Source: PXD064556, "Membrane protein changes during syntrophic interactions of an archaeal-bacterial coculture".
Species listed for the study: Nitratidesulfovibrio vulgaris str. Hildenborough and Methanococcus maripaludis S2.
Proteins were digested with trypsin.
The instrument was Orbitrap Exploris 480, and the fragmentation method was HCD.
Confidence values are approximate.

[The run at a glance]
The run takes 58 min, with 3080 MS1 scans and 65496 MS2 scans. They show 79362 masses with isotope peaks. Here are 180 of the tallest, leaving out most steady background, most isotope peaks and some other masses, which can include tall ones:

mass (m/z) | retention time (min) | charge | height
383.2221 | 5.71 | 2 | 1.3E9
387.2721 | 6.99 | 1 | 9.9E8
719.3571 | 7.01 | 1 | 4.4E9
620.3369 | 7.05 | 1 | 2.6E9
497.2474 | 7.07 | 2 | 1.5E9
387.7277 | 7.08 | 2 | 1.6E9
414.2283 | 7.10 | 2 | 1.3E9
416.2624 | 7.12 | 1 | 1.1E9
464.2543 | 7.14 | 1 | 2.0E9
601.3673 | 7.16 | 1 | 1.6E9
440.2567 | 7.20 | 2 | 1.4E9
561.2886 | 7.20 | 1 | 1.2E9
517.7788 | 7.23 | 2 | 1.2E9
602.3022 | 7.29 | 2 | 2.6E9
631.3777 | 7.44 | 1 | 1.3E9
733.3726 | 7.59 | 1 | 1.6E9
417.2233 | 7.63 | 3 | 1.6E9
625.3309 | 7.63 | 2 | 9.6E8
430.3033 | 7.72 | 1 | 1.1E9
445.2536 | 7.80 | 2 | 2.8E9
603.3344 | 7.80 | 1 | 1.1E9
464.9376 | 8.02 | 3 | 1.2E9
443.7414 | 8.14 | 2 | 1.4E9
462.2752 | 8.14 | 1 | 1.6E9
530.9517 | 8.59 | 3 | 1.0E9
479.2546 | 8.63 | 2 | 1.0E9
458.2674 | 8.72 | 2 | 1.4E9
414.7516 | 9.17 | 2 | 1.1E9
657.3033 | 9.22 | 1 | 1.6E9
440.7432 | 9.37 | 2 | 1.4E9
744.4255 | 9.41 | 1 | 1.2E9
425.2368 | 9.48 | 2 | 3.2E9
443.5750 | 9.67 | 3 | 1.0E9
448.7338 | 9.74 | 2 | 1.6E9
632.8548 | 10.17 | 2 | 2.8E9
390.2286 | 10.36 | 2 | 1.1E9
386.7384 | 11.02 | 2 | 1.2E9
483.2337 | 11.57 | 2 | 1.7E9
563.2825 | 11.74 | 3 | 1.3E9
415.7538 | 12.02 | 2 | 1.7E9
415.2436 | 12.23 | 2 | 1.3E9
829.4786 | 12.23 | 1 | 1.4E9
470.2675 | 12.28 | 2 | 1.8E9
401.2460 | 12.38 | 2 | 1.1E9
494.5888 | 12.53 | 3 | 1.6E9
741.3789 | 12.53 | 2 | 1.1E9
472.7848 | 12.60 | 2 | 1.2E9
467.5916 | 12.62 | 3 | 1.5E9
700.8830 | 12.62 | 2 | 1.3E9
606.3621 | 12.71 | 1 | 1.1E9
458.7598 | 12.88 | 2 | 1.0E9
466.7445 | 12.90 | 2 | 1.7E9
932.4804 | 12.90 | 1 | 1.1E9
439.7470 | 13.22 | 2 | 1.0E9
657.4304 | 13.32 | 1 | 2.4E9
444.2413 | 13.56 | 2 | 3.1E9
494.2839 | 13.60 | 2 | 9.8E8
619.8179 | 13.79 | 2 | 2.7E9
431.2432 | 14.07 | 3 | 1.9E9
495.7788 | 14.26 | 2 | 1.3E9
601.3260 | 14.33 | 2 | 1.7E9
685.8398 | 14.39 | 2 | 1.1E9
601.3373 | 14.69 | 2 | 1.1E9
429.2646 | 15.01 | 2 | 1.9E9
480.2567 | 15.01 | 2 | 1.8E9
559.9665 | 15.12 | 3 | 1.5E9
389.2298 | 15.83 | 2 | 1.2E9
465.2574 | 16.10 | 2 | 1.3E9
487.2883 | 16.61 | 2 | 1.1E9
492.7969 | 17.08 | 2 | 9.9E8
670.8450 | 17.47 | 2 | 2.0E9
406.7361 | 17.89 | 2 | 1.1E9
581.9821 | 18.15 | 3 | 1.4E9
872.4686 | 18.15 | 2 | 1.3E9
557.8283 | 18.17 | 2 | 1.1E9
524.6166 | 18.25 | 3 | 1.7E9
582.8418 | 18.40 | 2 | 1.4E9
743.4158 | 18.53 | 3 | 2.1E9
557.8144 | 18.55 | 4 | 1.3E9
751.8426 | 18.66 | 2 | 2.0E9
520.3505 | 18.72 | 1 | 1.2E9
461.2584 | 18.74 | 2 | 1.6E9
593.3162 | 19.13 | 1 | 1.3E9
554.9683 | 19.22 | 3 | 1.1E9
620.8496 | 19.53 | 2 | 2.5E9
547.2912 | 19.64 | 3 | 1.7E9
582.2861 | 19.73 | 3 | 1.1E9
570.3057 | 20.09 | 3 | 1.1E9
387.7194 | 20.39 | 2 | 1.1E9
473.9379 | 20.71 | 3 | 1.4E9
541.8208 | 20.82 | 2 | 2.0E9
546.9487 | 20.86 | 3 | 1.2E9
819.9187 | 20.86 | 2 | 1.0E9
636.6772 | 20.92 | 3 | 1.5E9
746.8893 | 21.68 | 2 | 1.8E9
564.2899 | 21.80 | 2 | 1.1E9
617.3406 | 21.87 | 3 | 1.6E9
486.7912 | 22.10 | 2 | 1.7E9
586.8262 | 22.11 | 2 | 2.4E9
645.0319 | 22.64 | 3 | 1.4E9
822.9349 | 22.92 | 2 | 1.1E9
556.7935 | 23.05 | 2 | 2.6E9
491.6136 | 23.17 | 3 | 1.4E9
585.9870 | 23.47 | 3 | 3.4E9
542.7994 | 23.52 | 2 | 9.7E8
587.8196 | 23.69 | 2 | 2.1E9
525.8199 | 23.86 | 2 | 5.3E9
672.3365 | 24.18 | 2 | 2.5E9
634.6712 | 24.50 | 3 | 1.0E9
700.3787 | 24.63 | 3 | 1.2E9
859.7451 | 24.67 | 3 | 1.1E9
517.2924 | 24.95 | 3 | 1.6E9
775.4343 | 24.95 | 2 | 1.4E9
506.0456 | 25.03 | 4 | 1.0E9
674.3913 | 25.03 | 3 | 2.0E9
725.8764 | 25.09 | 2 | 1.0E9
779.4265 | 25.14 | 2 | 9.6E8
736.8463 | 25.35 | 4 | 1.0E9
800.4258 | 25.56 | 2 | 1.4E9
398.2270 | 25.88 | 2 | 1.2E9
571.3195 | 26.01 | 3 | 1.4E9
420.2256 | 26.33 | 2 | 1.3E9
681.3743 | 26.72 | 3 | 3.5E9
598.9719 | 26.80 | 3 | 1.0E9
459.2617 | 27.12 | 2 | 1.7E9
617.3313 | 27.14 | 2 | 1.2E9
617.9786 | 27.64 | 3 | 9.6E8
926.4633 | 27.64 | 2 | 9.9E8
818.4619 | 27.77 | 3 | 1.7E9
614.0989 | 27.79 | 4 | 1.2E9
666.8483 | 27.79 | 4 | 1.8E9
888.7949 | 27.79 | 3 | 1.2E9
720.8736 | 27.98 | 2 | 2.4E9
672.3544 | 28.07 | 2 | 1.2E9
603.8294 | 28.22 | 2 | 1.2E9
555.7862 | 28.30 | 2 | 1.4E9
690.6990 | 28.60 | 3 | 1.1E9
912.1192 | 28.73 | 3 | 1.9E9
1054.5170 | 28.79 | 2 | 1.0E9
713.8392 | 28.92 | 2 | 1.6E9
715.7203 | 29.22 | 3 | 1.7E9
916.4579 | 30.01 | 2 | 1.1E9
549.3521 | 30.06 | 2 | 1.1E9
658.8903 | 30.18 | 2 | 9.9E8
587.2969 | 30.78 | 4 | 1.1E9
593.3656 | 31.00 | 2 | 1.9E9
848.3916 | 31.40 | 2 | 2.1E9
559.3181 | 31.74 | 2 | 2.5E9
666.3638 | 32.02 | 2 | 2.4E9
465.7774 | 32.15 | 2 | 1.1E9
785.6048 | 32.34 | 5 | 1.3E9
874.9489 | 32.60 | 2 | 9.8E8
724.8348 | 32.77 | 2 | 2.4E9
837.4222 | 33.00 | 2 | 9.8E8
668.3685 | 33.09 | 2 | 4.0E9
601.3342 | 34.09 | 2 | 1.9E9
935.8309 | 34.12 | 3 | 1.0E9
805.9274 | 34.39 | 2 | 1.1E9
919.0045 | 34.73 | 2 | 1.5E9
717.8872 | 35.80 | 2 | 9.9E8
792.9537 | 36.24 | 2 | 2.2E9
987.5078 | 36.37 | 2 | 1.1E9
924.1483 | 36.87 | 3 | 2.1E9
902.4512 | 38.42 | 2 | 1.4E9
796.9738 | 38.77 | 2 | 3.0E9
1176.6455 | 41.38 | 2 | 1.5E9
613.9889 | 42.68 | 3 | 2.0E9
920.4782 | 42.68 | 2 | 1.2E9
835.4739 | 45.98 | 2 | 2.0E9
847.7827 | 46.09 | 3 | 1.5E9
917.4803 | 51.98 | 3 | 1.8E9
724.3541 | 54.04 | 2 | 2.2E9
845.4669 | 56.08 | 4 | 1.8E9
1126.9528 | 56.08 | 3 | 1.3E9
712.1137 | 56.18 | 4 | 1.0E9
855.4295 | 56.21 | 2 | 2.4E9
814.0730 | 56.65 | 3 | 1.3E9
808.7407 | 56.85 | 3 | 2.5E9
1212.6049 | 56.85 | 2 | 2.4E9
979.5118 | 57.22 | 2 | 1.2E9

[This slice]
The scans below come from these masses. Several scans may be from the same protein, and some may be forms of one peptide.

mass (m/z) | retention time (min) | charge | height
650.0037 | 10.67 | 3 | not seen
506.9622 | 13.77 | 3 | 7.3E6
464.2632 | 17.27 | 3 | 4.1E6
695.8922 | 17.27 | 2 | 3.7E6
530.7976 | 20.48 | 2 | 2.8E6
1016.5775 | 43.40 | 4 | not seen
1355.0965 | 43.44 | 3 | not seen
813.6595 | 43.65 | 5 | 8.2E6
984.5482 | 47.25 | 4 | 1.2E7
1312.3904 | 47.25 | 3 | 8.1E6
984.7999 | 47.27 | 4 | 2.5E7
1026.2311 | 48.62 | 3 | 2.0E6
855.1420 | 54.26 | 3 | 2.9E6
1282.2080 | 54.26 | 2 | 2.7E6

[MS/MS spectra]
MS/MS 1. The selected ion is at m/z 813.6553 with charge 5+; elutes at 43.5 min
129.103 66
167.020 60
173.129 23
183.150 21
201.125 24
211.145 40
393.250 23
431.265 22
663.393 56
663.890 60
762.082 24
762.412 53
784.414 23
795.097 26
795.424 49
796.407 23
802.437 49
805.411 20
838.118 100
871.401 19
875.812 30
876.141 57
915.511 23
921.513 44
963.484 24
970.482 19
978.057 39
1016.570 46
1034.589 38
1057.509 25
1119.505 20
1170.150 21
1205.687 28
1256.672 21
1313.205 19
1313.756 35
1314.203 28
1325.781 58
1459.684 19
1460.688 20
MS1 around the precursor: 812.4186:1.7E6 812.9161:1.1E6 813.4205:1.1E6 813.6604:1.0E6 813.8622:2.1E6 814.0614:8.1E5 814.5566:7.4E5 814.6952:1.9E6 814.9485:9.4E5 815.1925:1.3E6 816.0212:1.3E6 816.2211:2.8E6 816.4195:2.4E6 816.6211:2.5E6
Assignments: y4 431.265, y7 +EEL 802.437, y9 +TI 1016.570, y12 +PLV 1325.781, y12²⁺ 663.393, b20³⁺ 762.412, b21³⁺ +V 795.424, b23³⁺ +EL 876.141, y1-H2O 129.103, y12²⁺ 13C 663.890
Candidates, best first:
1) KIYVIVDRQEGAKENLAENNVELIPLVTIEELGLNK | 0.60
From: Orotate phosphoribosyltransferase (pyrE, Q6LX60) (or a close relative), if the peptide is right

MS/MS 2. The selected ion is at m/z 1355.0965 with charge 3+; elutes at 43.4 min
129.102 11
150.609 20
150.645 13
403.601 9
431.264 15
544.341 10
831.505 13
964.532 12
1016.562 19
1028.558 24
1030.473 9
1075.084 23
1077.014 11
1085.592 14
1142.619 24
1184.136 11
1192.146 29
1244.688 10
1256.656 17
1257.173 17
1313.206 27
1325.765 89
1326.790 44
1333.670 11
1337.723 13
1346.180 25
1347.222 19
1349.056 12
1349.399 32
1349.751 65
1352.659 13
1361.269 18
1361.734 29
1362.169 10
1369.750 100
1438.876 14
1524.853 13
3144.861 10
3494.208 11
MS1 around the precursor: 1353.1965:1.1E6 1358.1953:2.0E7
Assignments: y4 431.264, y5 +L 544.341, y9 1016.562, y12 +PLV 1325.765, y13 +I 1438.876, b7 831.505, b10 +RQE 1244.688, b17²⁺ 964.532, b18²⁺ +Q 1028.558, b19²⁺ +N 1085.592, b20²⁺ +N 1142.619, b21²⁺ +V 1192.146, b22²⁺ +E 1256.656, b23²⁺ +L 1313.206, b24²⁺ +I 1369.750, y1-H2O 129.102, y24-NH3²⁺ 1337.723, precursor-H2O³⁺ 1349.056, precursor-NH3³⁺ 1349.399
Candidates, best first:
1) KIYVIVDRQEGAKENLAQNNVELIPLVTIEELGLNK | 0.90
From: Orotate phosphoribosyltransferase (pyrE, Q6LX60)

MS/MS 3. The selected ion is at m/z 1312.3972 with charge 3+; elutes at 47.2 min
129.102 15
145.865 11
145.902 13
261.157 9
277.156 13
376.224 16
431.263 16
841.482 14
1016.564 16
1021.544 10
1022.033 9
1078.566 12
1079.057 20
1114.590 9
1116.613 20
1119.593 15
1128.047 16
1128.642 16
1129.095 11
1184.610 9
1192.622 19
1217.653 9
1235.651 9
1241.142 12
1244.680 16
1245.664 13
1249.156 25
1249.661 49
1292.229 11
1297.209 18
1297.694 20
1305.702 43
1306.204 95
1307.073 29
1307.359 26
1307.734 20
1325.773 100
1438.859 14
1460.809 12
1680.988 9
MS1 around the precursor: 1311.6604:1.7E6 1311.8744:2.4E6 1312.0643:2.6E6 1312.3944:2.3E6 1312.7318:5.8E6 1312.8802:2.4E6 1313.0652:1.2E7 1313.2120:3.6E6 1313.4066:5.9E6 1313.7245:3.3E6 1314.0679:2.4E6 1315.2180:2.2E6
Relative to scan 2, the neutral mass is about 128.10 Da lighter. Recurring here: that scan's y4, y9, y12 and y13. Shifted by that mass, divided by the ion's charge: that scan's b10 to 1116.613 (b9 here), b19²⁺ to 1021.544 (b18²⁺ here), b20²⁺ to 1078.566 (b19²⁺ here), b22²⁺ to 1192.622 (b21²⁺ here), b23²⁺ to 1249.156 (b22²⁺ here).
Assignments: y2 +NK 261.157, y4 +GL 431.263, y9 1016.564, y12 +PLV 1325.773, y13 +I 1438.859, y15 +EL 1680.988, b2 +IY 277.156, b3 +V 376.224, b9 1116.613, b11 +GA 1244.680, b18²⁺ 1021.544, b19²⁺ +N 1078.566, b21²⁺ +VE 1192.622, b22²⁺ +L 1249.156, b23²⁺ +I 1305.702, y1-H2O 129.102, b20-NH3²⁺ 1119.593, b22²⁺ 13C 1249.661, b23²⁺ 13C 1306.204
Candidates, best first:
1) IYVIVDRQEGAKENLAQNNVELIPLVTIEELGLNK | 0.90
From: Orotate phosphoribosyltransferase (pyrE, Q6LX60)

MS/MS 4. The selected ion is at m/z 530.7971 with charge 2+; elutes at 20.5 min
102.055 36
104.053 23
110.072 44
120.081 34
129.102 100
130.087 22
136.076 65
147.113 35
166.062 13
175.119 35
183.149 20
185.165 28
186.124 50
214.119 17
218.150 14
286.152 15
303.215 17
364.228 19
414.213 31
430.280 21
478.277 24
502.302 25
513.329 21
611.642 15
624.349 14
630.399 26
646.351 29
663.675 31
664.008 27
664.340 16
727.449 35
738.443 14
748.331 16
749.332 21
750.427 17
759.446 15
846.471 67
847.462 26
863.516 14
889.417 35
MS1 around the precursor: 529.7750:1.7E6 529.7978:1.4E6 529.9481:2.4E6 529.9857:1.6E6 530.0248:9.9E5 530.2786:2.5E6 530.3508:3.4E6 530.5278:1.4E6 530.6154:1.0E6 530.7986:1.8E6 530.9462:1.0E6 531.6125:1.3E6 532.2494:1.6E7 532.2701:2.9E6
Assignments: none made
Candidates, best first: not identified

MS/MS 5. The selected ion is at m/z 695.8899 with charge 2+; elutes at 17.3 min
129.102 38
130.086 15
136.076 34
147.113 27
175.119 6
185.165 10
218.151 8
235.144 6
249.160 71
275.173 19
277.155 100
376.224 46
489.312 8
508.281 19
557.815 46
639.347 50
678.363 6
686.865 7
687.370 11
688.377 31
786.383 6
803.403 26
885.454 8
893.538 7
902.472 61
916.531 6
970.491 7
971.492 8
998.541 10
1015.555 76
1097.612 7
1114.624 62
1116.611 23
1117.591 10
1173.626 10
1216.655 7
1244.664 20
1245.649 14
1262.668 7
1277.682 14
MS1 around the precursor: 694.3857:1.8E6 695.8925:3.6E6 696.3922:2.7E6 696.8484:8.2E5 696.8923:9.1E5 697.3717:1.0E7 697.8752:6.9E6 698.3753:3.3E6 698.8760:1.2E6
Compared with scan 3, the neutral mass is about 2544.40 Da lighter. Recurring here: scan 3's b2, b3, b9 and b11.
Assignments: y1 +K 147.113, y2 +A 218.151, y3 +G 275.173, y6 +RQE 688.377, y7 +D 803.403, y8 +V 902.472, y9 +I 1015.555, y9²⁺ 508.281, y10 +V 1114.624, y10²⁺ 557.815, y11 +Y 1277.682, y11²⁺ 639.347, b2 +IY 277.155, b3 +V 376.224, b4 +I 489.312, b9 1116.611, b10 +G 1173.626, b11 +A 1244.664, y1-H2O 129.102, y1-NH3 130.086, y7-NH3 786.383, a2 249.160, precursor-NH3²⁺ 687.370, imm. Y 136.076
Candidates, best first:
1) IYVIVDRQEGAK | 0.99
From: Orotate phosphoribosyltransferase (pyrE, Q6LX60)

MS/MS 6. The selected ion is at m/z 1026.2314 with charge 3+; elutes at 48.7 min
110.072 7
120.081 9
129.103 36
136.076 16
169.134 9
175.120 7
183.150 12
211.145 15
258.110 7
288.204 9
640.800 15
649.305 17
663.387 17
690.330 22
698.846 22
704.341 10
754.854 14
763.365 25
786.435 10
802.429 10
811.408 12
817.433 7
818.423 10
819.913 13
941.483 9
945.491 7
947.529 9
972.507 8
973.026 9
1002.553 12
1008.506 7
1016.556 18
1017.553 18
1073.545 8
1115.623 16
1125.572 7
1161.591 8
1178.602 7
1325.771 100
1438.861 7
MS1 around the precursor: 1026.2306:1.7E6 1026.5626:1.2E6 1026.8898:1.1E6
Against scan 3, the neutral mass is about 858.50 Da lighter. The peaks in common include scan 3's y9, y12 and y13. Moved by the same mass, divided by the ion's charge: that scan's b9 to 258.110 (b2 here), b19²⁺ to 649.305 (b12²⁺ here), b21²⁺ to 763.365 (b14²⁺ here), b22²⁺ to 819.913 (b15²⁺ here).
Assignments: y7 802.429, y9 +TI 1016.556, y10 +V 1115.623, y12 +PL 1325.771, y12²⁺ 663.387, y13 +I 1438.861, b2 +QE 258.110, b9 941.483, b12²⁺ +QNN 649.305, b13²⁺ +V 698.846, b14²⁺ +E 763.365, b15²⁺ +L 819.913, y1-H2O 129.103, b12-NH3²⁺ 640.800, b13-NH3²⁺ 690.330, b14-NH3²⁺ 754.854, b15-NH3²⁺ 811.408, b18-H2O²⁺ 972.507, internal IP-CO 183.150, internal IP 211.145, y9 13C 1017.553
Candidates, best first:
1) QEGAKENLAQNNVELIPLVTIEELGLNK | 0.90
From: Orotate phosphoribosyltransferase (pyrE, Q6LX60)

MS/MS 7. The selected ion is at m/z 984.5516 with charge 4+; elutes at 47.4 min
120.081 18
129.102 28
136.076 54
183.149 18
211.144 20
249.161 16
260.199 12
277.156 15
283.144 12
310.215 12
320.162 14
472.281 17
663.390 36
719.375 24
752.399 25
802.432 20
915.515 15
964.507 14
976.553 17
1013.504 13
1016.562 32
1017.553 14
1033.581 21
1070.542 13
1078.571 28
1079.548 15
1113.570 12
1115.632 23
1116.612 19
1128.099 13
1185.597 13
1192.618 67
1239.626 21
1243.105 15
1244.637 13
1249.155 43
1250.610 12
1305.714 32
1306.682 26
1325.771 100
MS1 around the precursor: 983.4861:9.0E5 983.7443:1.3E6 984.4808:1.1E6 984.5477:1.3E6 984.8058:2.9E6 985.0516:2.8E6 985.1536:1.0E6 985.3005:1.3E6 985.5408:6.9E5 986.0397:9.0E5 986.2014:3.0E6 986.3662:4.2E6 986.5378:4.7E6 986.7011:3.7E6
The same neutral mass as scan 3, at another charge and at about the same time. The peaks in common include scan 3's b2, b9, b19²⁺, b21²⁺, b22²⁺, b23²⁺, y9 and y12.
Assignments: y7 802.432, y8 +I 915.515, y9 +T 1016.562, y10 +V 1115.632, y12 +PL 1325.771, y12²⁺ 663.390, b2 +IY 277.156, b9 1116.612, b17²⁺ 964.507, b19²⁺ +NN 1078.571, b19³⁺ 719.375, b20²⁺ +V 1128.099, b20³⁺ 752.399, b21²⁺ +E 1192.618, b22²⁺ +L 1249.155, b23²⁺ +I 1305.714, y1-H2O 129.102, a2 249.161, internal IP-CO 183.149, internal IP 211.144, internal PLV 310.215, imm. Y 136.076
Candidates, best first:
1) IYVIVDRQEGAKENLAQNNVELIPLVTIEELGLNK | 0.90
From: Orotate phosphoribosyltransferase (pyrE, Q6LX60)

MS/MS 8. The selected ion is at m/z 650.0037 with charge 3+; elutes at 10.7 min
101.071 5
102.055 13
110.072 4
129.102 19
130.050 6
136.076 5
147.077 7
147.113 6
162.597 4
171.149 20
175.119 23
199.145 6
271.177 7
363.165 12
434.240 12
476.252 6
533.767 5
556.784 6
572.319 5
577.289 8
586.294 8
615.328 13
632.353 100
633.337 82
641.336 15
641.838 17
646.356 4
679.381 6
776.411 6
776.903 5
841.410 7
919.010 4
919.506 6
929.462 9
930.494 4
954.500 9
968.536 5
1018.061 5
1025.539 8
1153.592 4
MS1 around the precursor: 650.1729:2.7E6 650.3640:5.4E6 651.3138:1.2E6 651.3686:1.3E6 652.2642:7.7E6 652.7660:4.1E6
Assignments: none made
Candidates, best first: unidentified

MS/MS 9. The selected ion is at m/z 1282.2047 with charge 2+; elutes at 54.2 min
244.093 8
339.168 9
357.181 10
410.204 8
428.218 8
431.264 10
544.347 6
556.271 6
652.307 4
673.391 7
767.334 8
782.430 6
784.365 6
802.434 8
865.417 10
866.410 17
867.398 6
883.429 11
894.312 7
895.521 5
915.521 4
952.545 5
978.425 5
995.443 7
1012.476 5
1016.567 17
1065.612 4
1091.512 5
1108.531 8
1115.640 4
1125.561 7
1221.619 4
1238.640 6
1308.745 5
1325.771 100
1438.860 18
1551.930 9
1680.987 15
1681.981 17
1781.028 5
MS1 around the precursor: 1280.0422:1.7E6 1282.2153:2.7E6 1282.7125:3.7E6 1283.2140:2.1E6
Compared with scan 6, the neutral mass is about 513.28 Da lighter. The peaks in common include scan 6's y7, y9, y10, y12 and y13.
Assignments: y4 431.264, y5 +L 544.347, y6 +E 673.391, y7 +E 802.434, y8 +I 915.521, y9 +T 1016.567, y10 +V 1115.640, y12 +PL 1325.771, y13 +I 1438.860, y14 +L 1551.930, y15 +E 1680.987, b2 +EN 244.093, b3 +L 357.181, b4 +A 428.218, b5 +Q 556.271, b7 +NN 784.365, b8 +V 883.429, b9 +E 1012.476, b10 +L 1125.561, b11 +I 1238.640, y12-NH3 1308.745, b3-H2O 339.168, b4-H2O 410.204, b6-H2O 652.307, b7-NH3 767.334, b8-H2O 865.417, b8-NH3 866.410, b9-NH3 995.443, b10-NH3 1108.531, b11-NH3 1221.619, y15 13C 1681.981
Candidates, best first:
1) ENLAQNNVELIPLVTIEELGLNK | 0.99
From: Orotate phosphoribosyltransferase (pyrE, Q6LX60)

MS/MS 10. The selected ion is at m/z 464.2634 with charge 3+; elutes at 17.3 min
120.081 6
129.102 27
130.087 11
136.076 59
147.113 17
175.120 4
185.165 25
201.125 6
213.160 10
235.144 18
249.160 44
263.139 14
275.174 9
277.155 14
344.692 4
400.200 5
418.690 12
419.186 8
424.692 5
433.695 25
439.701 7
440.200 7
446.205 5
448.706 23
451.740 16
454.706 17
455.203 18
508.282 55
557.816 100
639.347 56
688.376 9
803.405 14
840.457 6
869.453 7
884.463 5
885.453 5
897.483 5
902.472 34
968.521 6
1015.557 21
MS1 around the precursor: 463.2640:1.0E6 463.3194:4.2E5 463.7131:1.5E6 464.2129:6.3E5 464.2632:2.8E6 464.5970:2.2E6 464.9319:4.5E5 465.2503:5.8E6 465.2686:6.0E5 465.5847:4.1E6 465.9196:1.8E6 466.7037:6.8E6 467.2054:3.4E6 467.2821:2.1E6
The same neutral mass as scan 5, at another charge and at about the same time. Shared peaks include that scan's y3, y6, y7, y8, y9, y9²⁺, y10²⁺ and y11²⁺.
Assignments: y1 +K 147.113, y3 +GA 275.174, y6 +RQE 688.376, y6²⁺ 344.692, y7 +D 803.405, y8 +V 902.472, y8²⁺ 451.740, y9 +I 1015.557, y9²⁺ 508.282, y10²⁺ +V 557.816, y11²⁺ +Y 639.347, b2 +IY 277.155, y1-H2O 129.102, y1-NH3 130.087, y2-NH3 201.125, y8-H2O 884.463, y8-NH3 885.453, a2 249.160, internal VI-CO 185.165, internal VI 213.160, internal YV-CO 235.144, internal YV 263.139, imm. Y 136.076
Candidates, best first:
1) IYVIVDRQEGAK | 0.99
From: Orotate phosphoribosyltransferase (pyrE, Q6LX60)

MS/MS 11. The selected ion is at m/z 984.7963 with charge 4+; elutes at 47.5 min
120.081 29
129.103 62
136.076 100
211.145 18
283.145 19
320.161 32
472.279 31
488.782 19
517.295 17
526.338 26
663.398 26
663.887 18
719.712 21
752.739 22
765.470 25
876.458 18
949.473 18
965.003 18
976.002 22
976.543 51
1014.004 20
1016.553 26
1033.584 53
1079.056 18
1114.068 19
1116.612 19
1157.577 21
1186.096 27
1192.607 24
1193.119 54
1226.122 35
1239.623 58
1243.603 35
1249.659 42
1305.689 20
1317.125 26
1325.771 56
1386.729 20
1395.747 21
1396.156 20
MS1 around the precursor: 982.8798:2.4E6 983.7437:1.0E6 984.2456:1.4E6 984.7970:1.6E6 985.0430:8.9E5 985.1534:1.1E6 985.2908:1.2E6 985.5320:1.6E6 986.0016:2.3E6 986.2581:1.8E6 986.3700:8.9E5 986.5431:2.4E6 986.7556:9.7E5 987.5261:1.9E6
Assignments: y9 1016.553, y12 +PLV 1325.771, y12²⁺ 663.398, b9 1116.612, b17²⁺ 965.003, b19²⁺ +NN 1079.056, b19³⁺ 719.712, b20³⁺ +V 752.739, b21²⁺ +E 1193.119, b22²⁺ +L 1249.659, y1-H2O 129.103, imm. Y 136.076
Candidates, best first:
1) IYVIVDRQEGAKENLAENNVELIPLVTIEELGLNK | 0.60
From: Orotate phosphoribosyltransferase (pyrE, Q6LX60) (or a close relative), if the peptide is right

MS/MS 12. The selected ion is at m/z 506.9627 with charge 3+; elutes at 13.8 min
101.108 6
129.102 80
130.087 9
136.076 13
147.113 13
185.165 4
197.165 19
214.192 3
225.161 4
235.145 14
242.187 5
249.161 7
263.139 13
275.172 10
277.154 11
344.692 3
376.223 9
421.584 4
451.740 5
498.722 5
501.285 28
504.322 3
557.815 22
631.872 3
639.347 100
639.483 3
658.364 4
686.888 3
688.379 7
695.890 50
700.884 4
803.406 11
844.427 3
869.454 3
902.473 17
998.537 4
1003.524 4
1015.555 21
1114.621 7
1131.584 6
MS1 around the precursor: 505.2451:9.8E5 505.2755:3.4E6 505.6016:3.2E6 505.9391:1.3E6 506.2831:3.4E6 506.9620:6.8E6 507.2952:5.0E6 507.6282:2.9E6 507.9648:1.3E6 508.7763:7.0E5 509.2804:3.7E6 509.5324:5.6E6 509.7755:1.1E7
Compared with scan 10, the neutral mass is about 128.10 Da heavier. Recurring here: that scan's y6, y6²⁺, y7, y8, y8²⁺, y9, y10²⁺ and y11²⁺.
Assignments: y1 +K 147.113, y3 +GA 275.172, y6 +RQE 688.379, y6²⁺ 344.692, y7 +D 803.406, y8 +V 902.473, y8²⁺ 451.740, y9 +I 1015.555, y10 +V 1114.621, y10²⁺ 557.815, y11²⁺ +Y 639.347, y12²⁺ +I 695.890, b2 +KI 242.187, b4 +YV 504.322, b12²⁺ 686.888, y1-H2O 129.102, y1-NH3 130.087, y9-NH3 998.537, b2-NH3 225.161, a1 101.108, a2 214.192, precursor-NH3³⁺ 501.285, internal YV-CO 235.145, internal IY-CO 249.161, internal YV 263.139, internal IY 277.154, internal IYV 376.223, imm. Y 136.076
Candidates, best first:
1) KIYVIVDRQEGAK | 0.99
From: Orotate phosphoribosyltransferase (pyrE, Q6LX60)

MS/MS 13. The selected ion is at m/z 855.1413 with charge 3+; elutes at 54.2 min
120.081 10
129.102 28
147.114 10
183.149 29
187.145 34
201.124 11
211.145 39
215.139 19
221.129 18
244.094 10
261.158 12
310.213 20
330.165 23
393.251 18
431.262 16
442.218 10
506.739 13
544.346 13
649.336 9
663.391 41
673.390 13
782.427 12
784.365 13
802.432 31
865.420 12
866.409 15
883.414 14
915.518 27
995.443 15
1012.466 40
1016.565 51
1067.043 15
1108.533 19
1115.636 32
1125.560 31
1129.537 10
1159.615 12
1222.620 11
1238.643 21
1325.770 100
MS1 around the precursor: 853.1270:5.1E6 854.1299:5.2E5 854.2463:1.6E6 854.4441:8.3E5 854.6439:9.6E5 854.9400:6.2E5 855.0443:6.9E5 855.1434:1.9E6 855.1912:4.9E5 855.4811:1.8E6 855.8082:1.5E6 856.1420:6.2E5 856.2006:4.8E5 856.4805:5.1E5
The same neutral mass as scan 9, in a different charge state and at about the same time. The peaks in common include that scan's y4, y5, y6, y7, y8, y9, y10 and y12.
Assignments: y1 +K 147.114, y2 +N 261.158, y4 +GL 431.262, y5 +L 544.346, y6 +E 673.390, y7 +E 802.432, y8 +I 915.518, y9 +T 1016.565, y10 +V 1115.636, y12 +PL 1325.770, y12²⁺ 663.391, b2 +EN 244.094, b7 784.365, b9 +VE 1012.466, b10 +L 1125.560, b11 +I 1238.643, y1-H2O 129.102, b8-H2O 865.420, b8-NH3 866.409, b9-NH3 995.443, b10-NH3 1108.533, internal IP-CO 183.149, internal TI-CO 187.145, internal VT 201.124, internal IP 211.145, internal TI 215.139, internal PLV 310.213
Candidates, best first:
1) ENLAQNNVELIPLVTIEELGLNK | 0.99
From: Orotate phosphoribosyltransferase (pyrE, Q6LX60)

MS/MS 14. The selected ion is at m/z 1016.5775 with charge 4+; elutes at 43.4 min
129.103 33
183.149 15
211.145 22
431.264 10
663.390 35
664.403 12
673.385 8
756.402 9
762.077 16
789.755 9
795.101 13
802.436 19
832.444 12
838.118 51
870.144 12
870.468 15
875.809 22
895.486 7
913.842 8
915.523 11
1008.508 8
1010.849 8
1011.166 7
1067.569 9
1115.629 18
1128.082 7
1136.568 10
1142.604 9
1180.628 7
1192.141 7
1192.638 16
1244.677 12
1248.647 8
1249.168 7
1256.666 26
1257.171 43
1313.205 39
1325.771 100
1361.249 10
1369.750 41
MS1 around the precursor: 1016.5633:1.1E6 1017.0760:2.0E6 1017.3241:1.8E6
Same neutral mass as scan 2, in a different charge state and at about the same time. Shared peaks include scan 2's b20²⁺, b21²⁺, b22²⁺, b23²⁺, b24²⁺, y4 and y12.
Assignments: y4 431.264, y6 +EL 673.385, y7 +E 802.436, y8 +I 915.523, y10 +VT 1115.629, y12 +PL 1325.771, y12²⁺ 663.390, b20²⁺ 1142.604, b20³⁺ 762.077, b21²⁺ +V 1192.141, b21³⁺ 795.101, b22²⁺ +E 1256.666, b22³⁺ 838.118, b23²⁺ +L 1313.205, b23³⁺ 875.809, b24²⁺ +I 1369.750, y1-H2O 129.103, b24-NH3²⁺ 1361.249, internal IP-CO 183.149, internal IP 211.145, b21²⁺ 13C 1192.638, b22²⁺ 13C 1257.171
Candidates, best first:
1) KIYVIVDRQEGAKENLAQNNVELIPLVTIEELGLNK | 0.90
From: Orotate phosphoribosyltransferase (pyrE, Q6LX60)

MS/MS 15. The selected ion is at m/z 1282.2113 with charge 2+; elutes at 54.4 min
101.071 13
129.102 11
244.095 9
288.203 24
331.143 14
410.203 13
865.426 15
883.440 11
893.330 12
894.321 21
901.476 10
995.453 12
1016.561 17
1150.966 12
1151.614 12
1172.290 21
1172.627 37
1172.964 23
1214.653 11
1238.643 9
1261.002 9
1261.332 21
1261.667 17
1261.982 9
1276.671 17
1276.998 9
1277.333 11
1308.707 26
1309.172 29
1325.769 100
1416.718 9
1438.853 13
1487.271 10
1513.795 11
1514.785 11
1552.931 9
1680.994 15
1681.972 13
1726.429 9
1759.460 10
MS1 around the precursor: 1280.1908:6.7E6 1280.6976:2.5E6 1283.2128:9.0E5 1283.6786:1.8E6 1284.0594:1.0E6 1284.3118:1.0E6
The same neutral mass as scan 13, at another charge and at about the same time. Recurring here: scan 13's b2, b11, y9 and y12.
Assignments: y9 1016.561, y12 +PLV 1325.769, y13 +I 1438.853, y15 +EL 1680.994, b2 +EN 244.095, b8 883.440, b11 +ELI 1238.643, y1-H2O 129.102, b4-H2O 410.203, b8-H2O 865.426, b9-NH3 995.453, imm. Q 101.071
Candidates, best first:
1) ENLAQNNVELIPLVTIEELGLNK | 0.60
From: Orotate phosphoribosyltransferase (pyrE, Q6LX60), if the peptide is right

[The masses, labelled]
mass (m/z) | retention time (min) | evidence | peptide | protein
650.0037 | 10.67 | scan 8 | not assigned | -
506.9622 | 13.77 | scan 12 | KIYVIVDRQEGAK | pyrE
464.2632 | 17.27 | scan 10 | IYVIVDRQEGAK | pyrE
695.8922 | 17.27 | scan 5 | IYVIVDRQEGAK | pyrE
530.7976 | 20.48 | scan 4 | not assigned | -
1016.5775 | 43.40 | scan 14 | KIYVIVDRQEGAKENLAQNNVELIPLVTIEELGLNK | pyrE
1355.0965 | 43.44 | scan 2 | KIYVIVDRQEGAKENLAQNNVELIPLVTIEELGLNK | pyrE
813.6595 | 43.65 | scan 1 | KIYVIVDRQEGAKENLAENNVELIPLVTIEELGLNK (uncertain) | pyrE (or a close relative), if the peptide is right
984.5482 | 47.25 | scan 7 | IYVIVDRQEGAKENLAQNNVELIPLVTIEELGLNK | pyrE
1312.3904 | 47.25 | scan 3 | IYVIVDRQEGAKENLAQNNVELIPLVTIEELGLNK | pyrE
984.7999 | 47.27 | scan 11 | IYVIVDRQEGAKENLAENNVELIPLVTIEELGLNK (uncertain) | pyrE (or a close relative), if the peptide is right
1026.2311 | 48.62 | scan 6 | QEGAKENLAQNNVELIPLVTIEELGLNK | pyrE
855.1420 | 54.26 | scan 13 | ENLAQNNVELIPLVTIEELGLNK | pyrE
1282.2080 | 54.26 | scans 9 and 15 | ENLAQNNVELIPLVTIEELGLNK | pyrE

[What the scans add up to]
- Scans 2, 3, 5, 6, 7, 9, 10, 12, 13 and 14: 6 peptides of Orotate phosphoribosyltransferase (pyrE, Q6LX60). These scans cover residues 150-185 of its 185 residues. Scans 1, 11 and 15 may belong here too.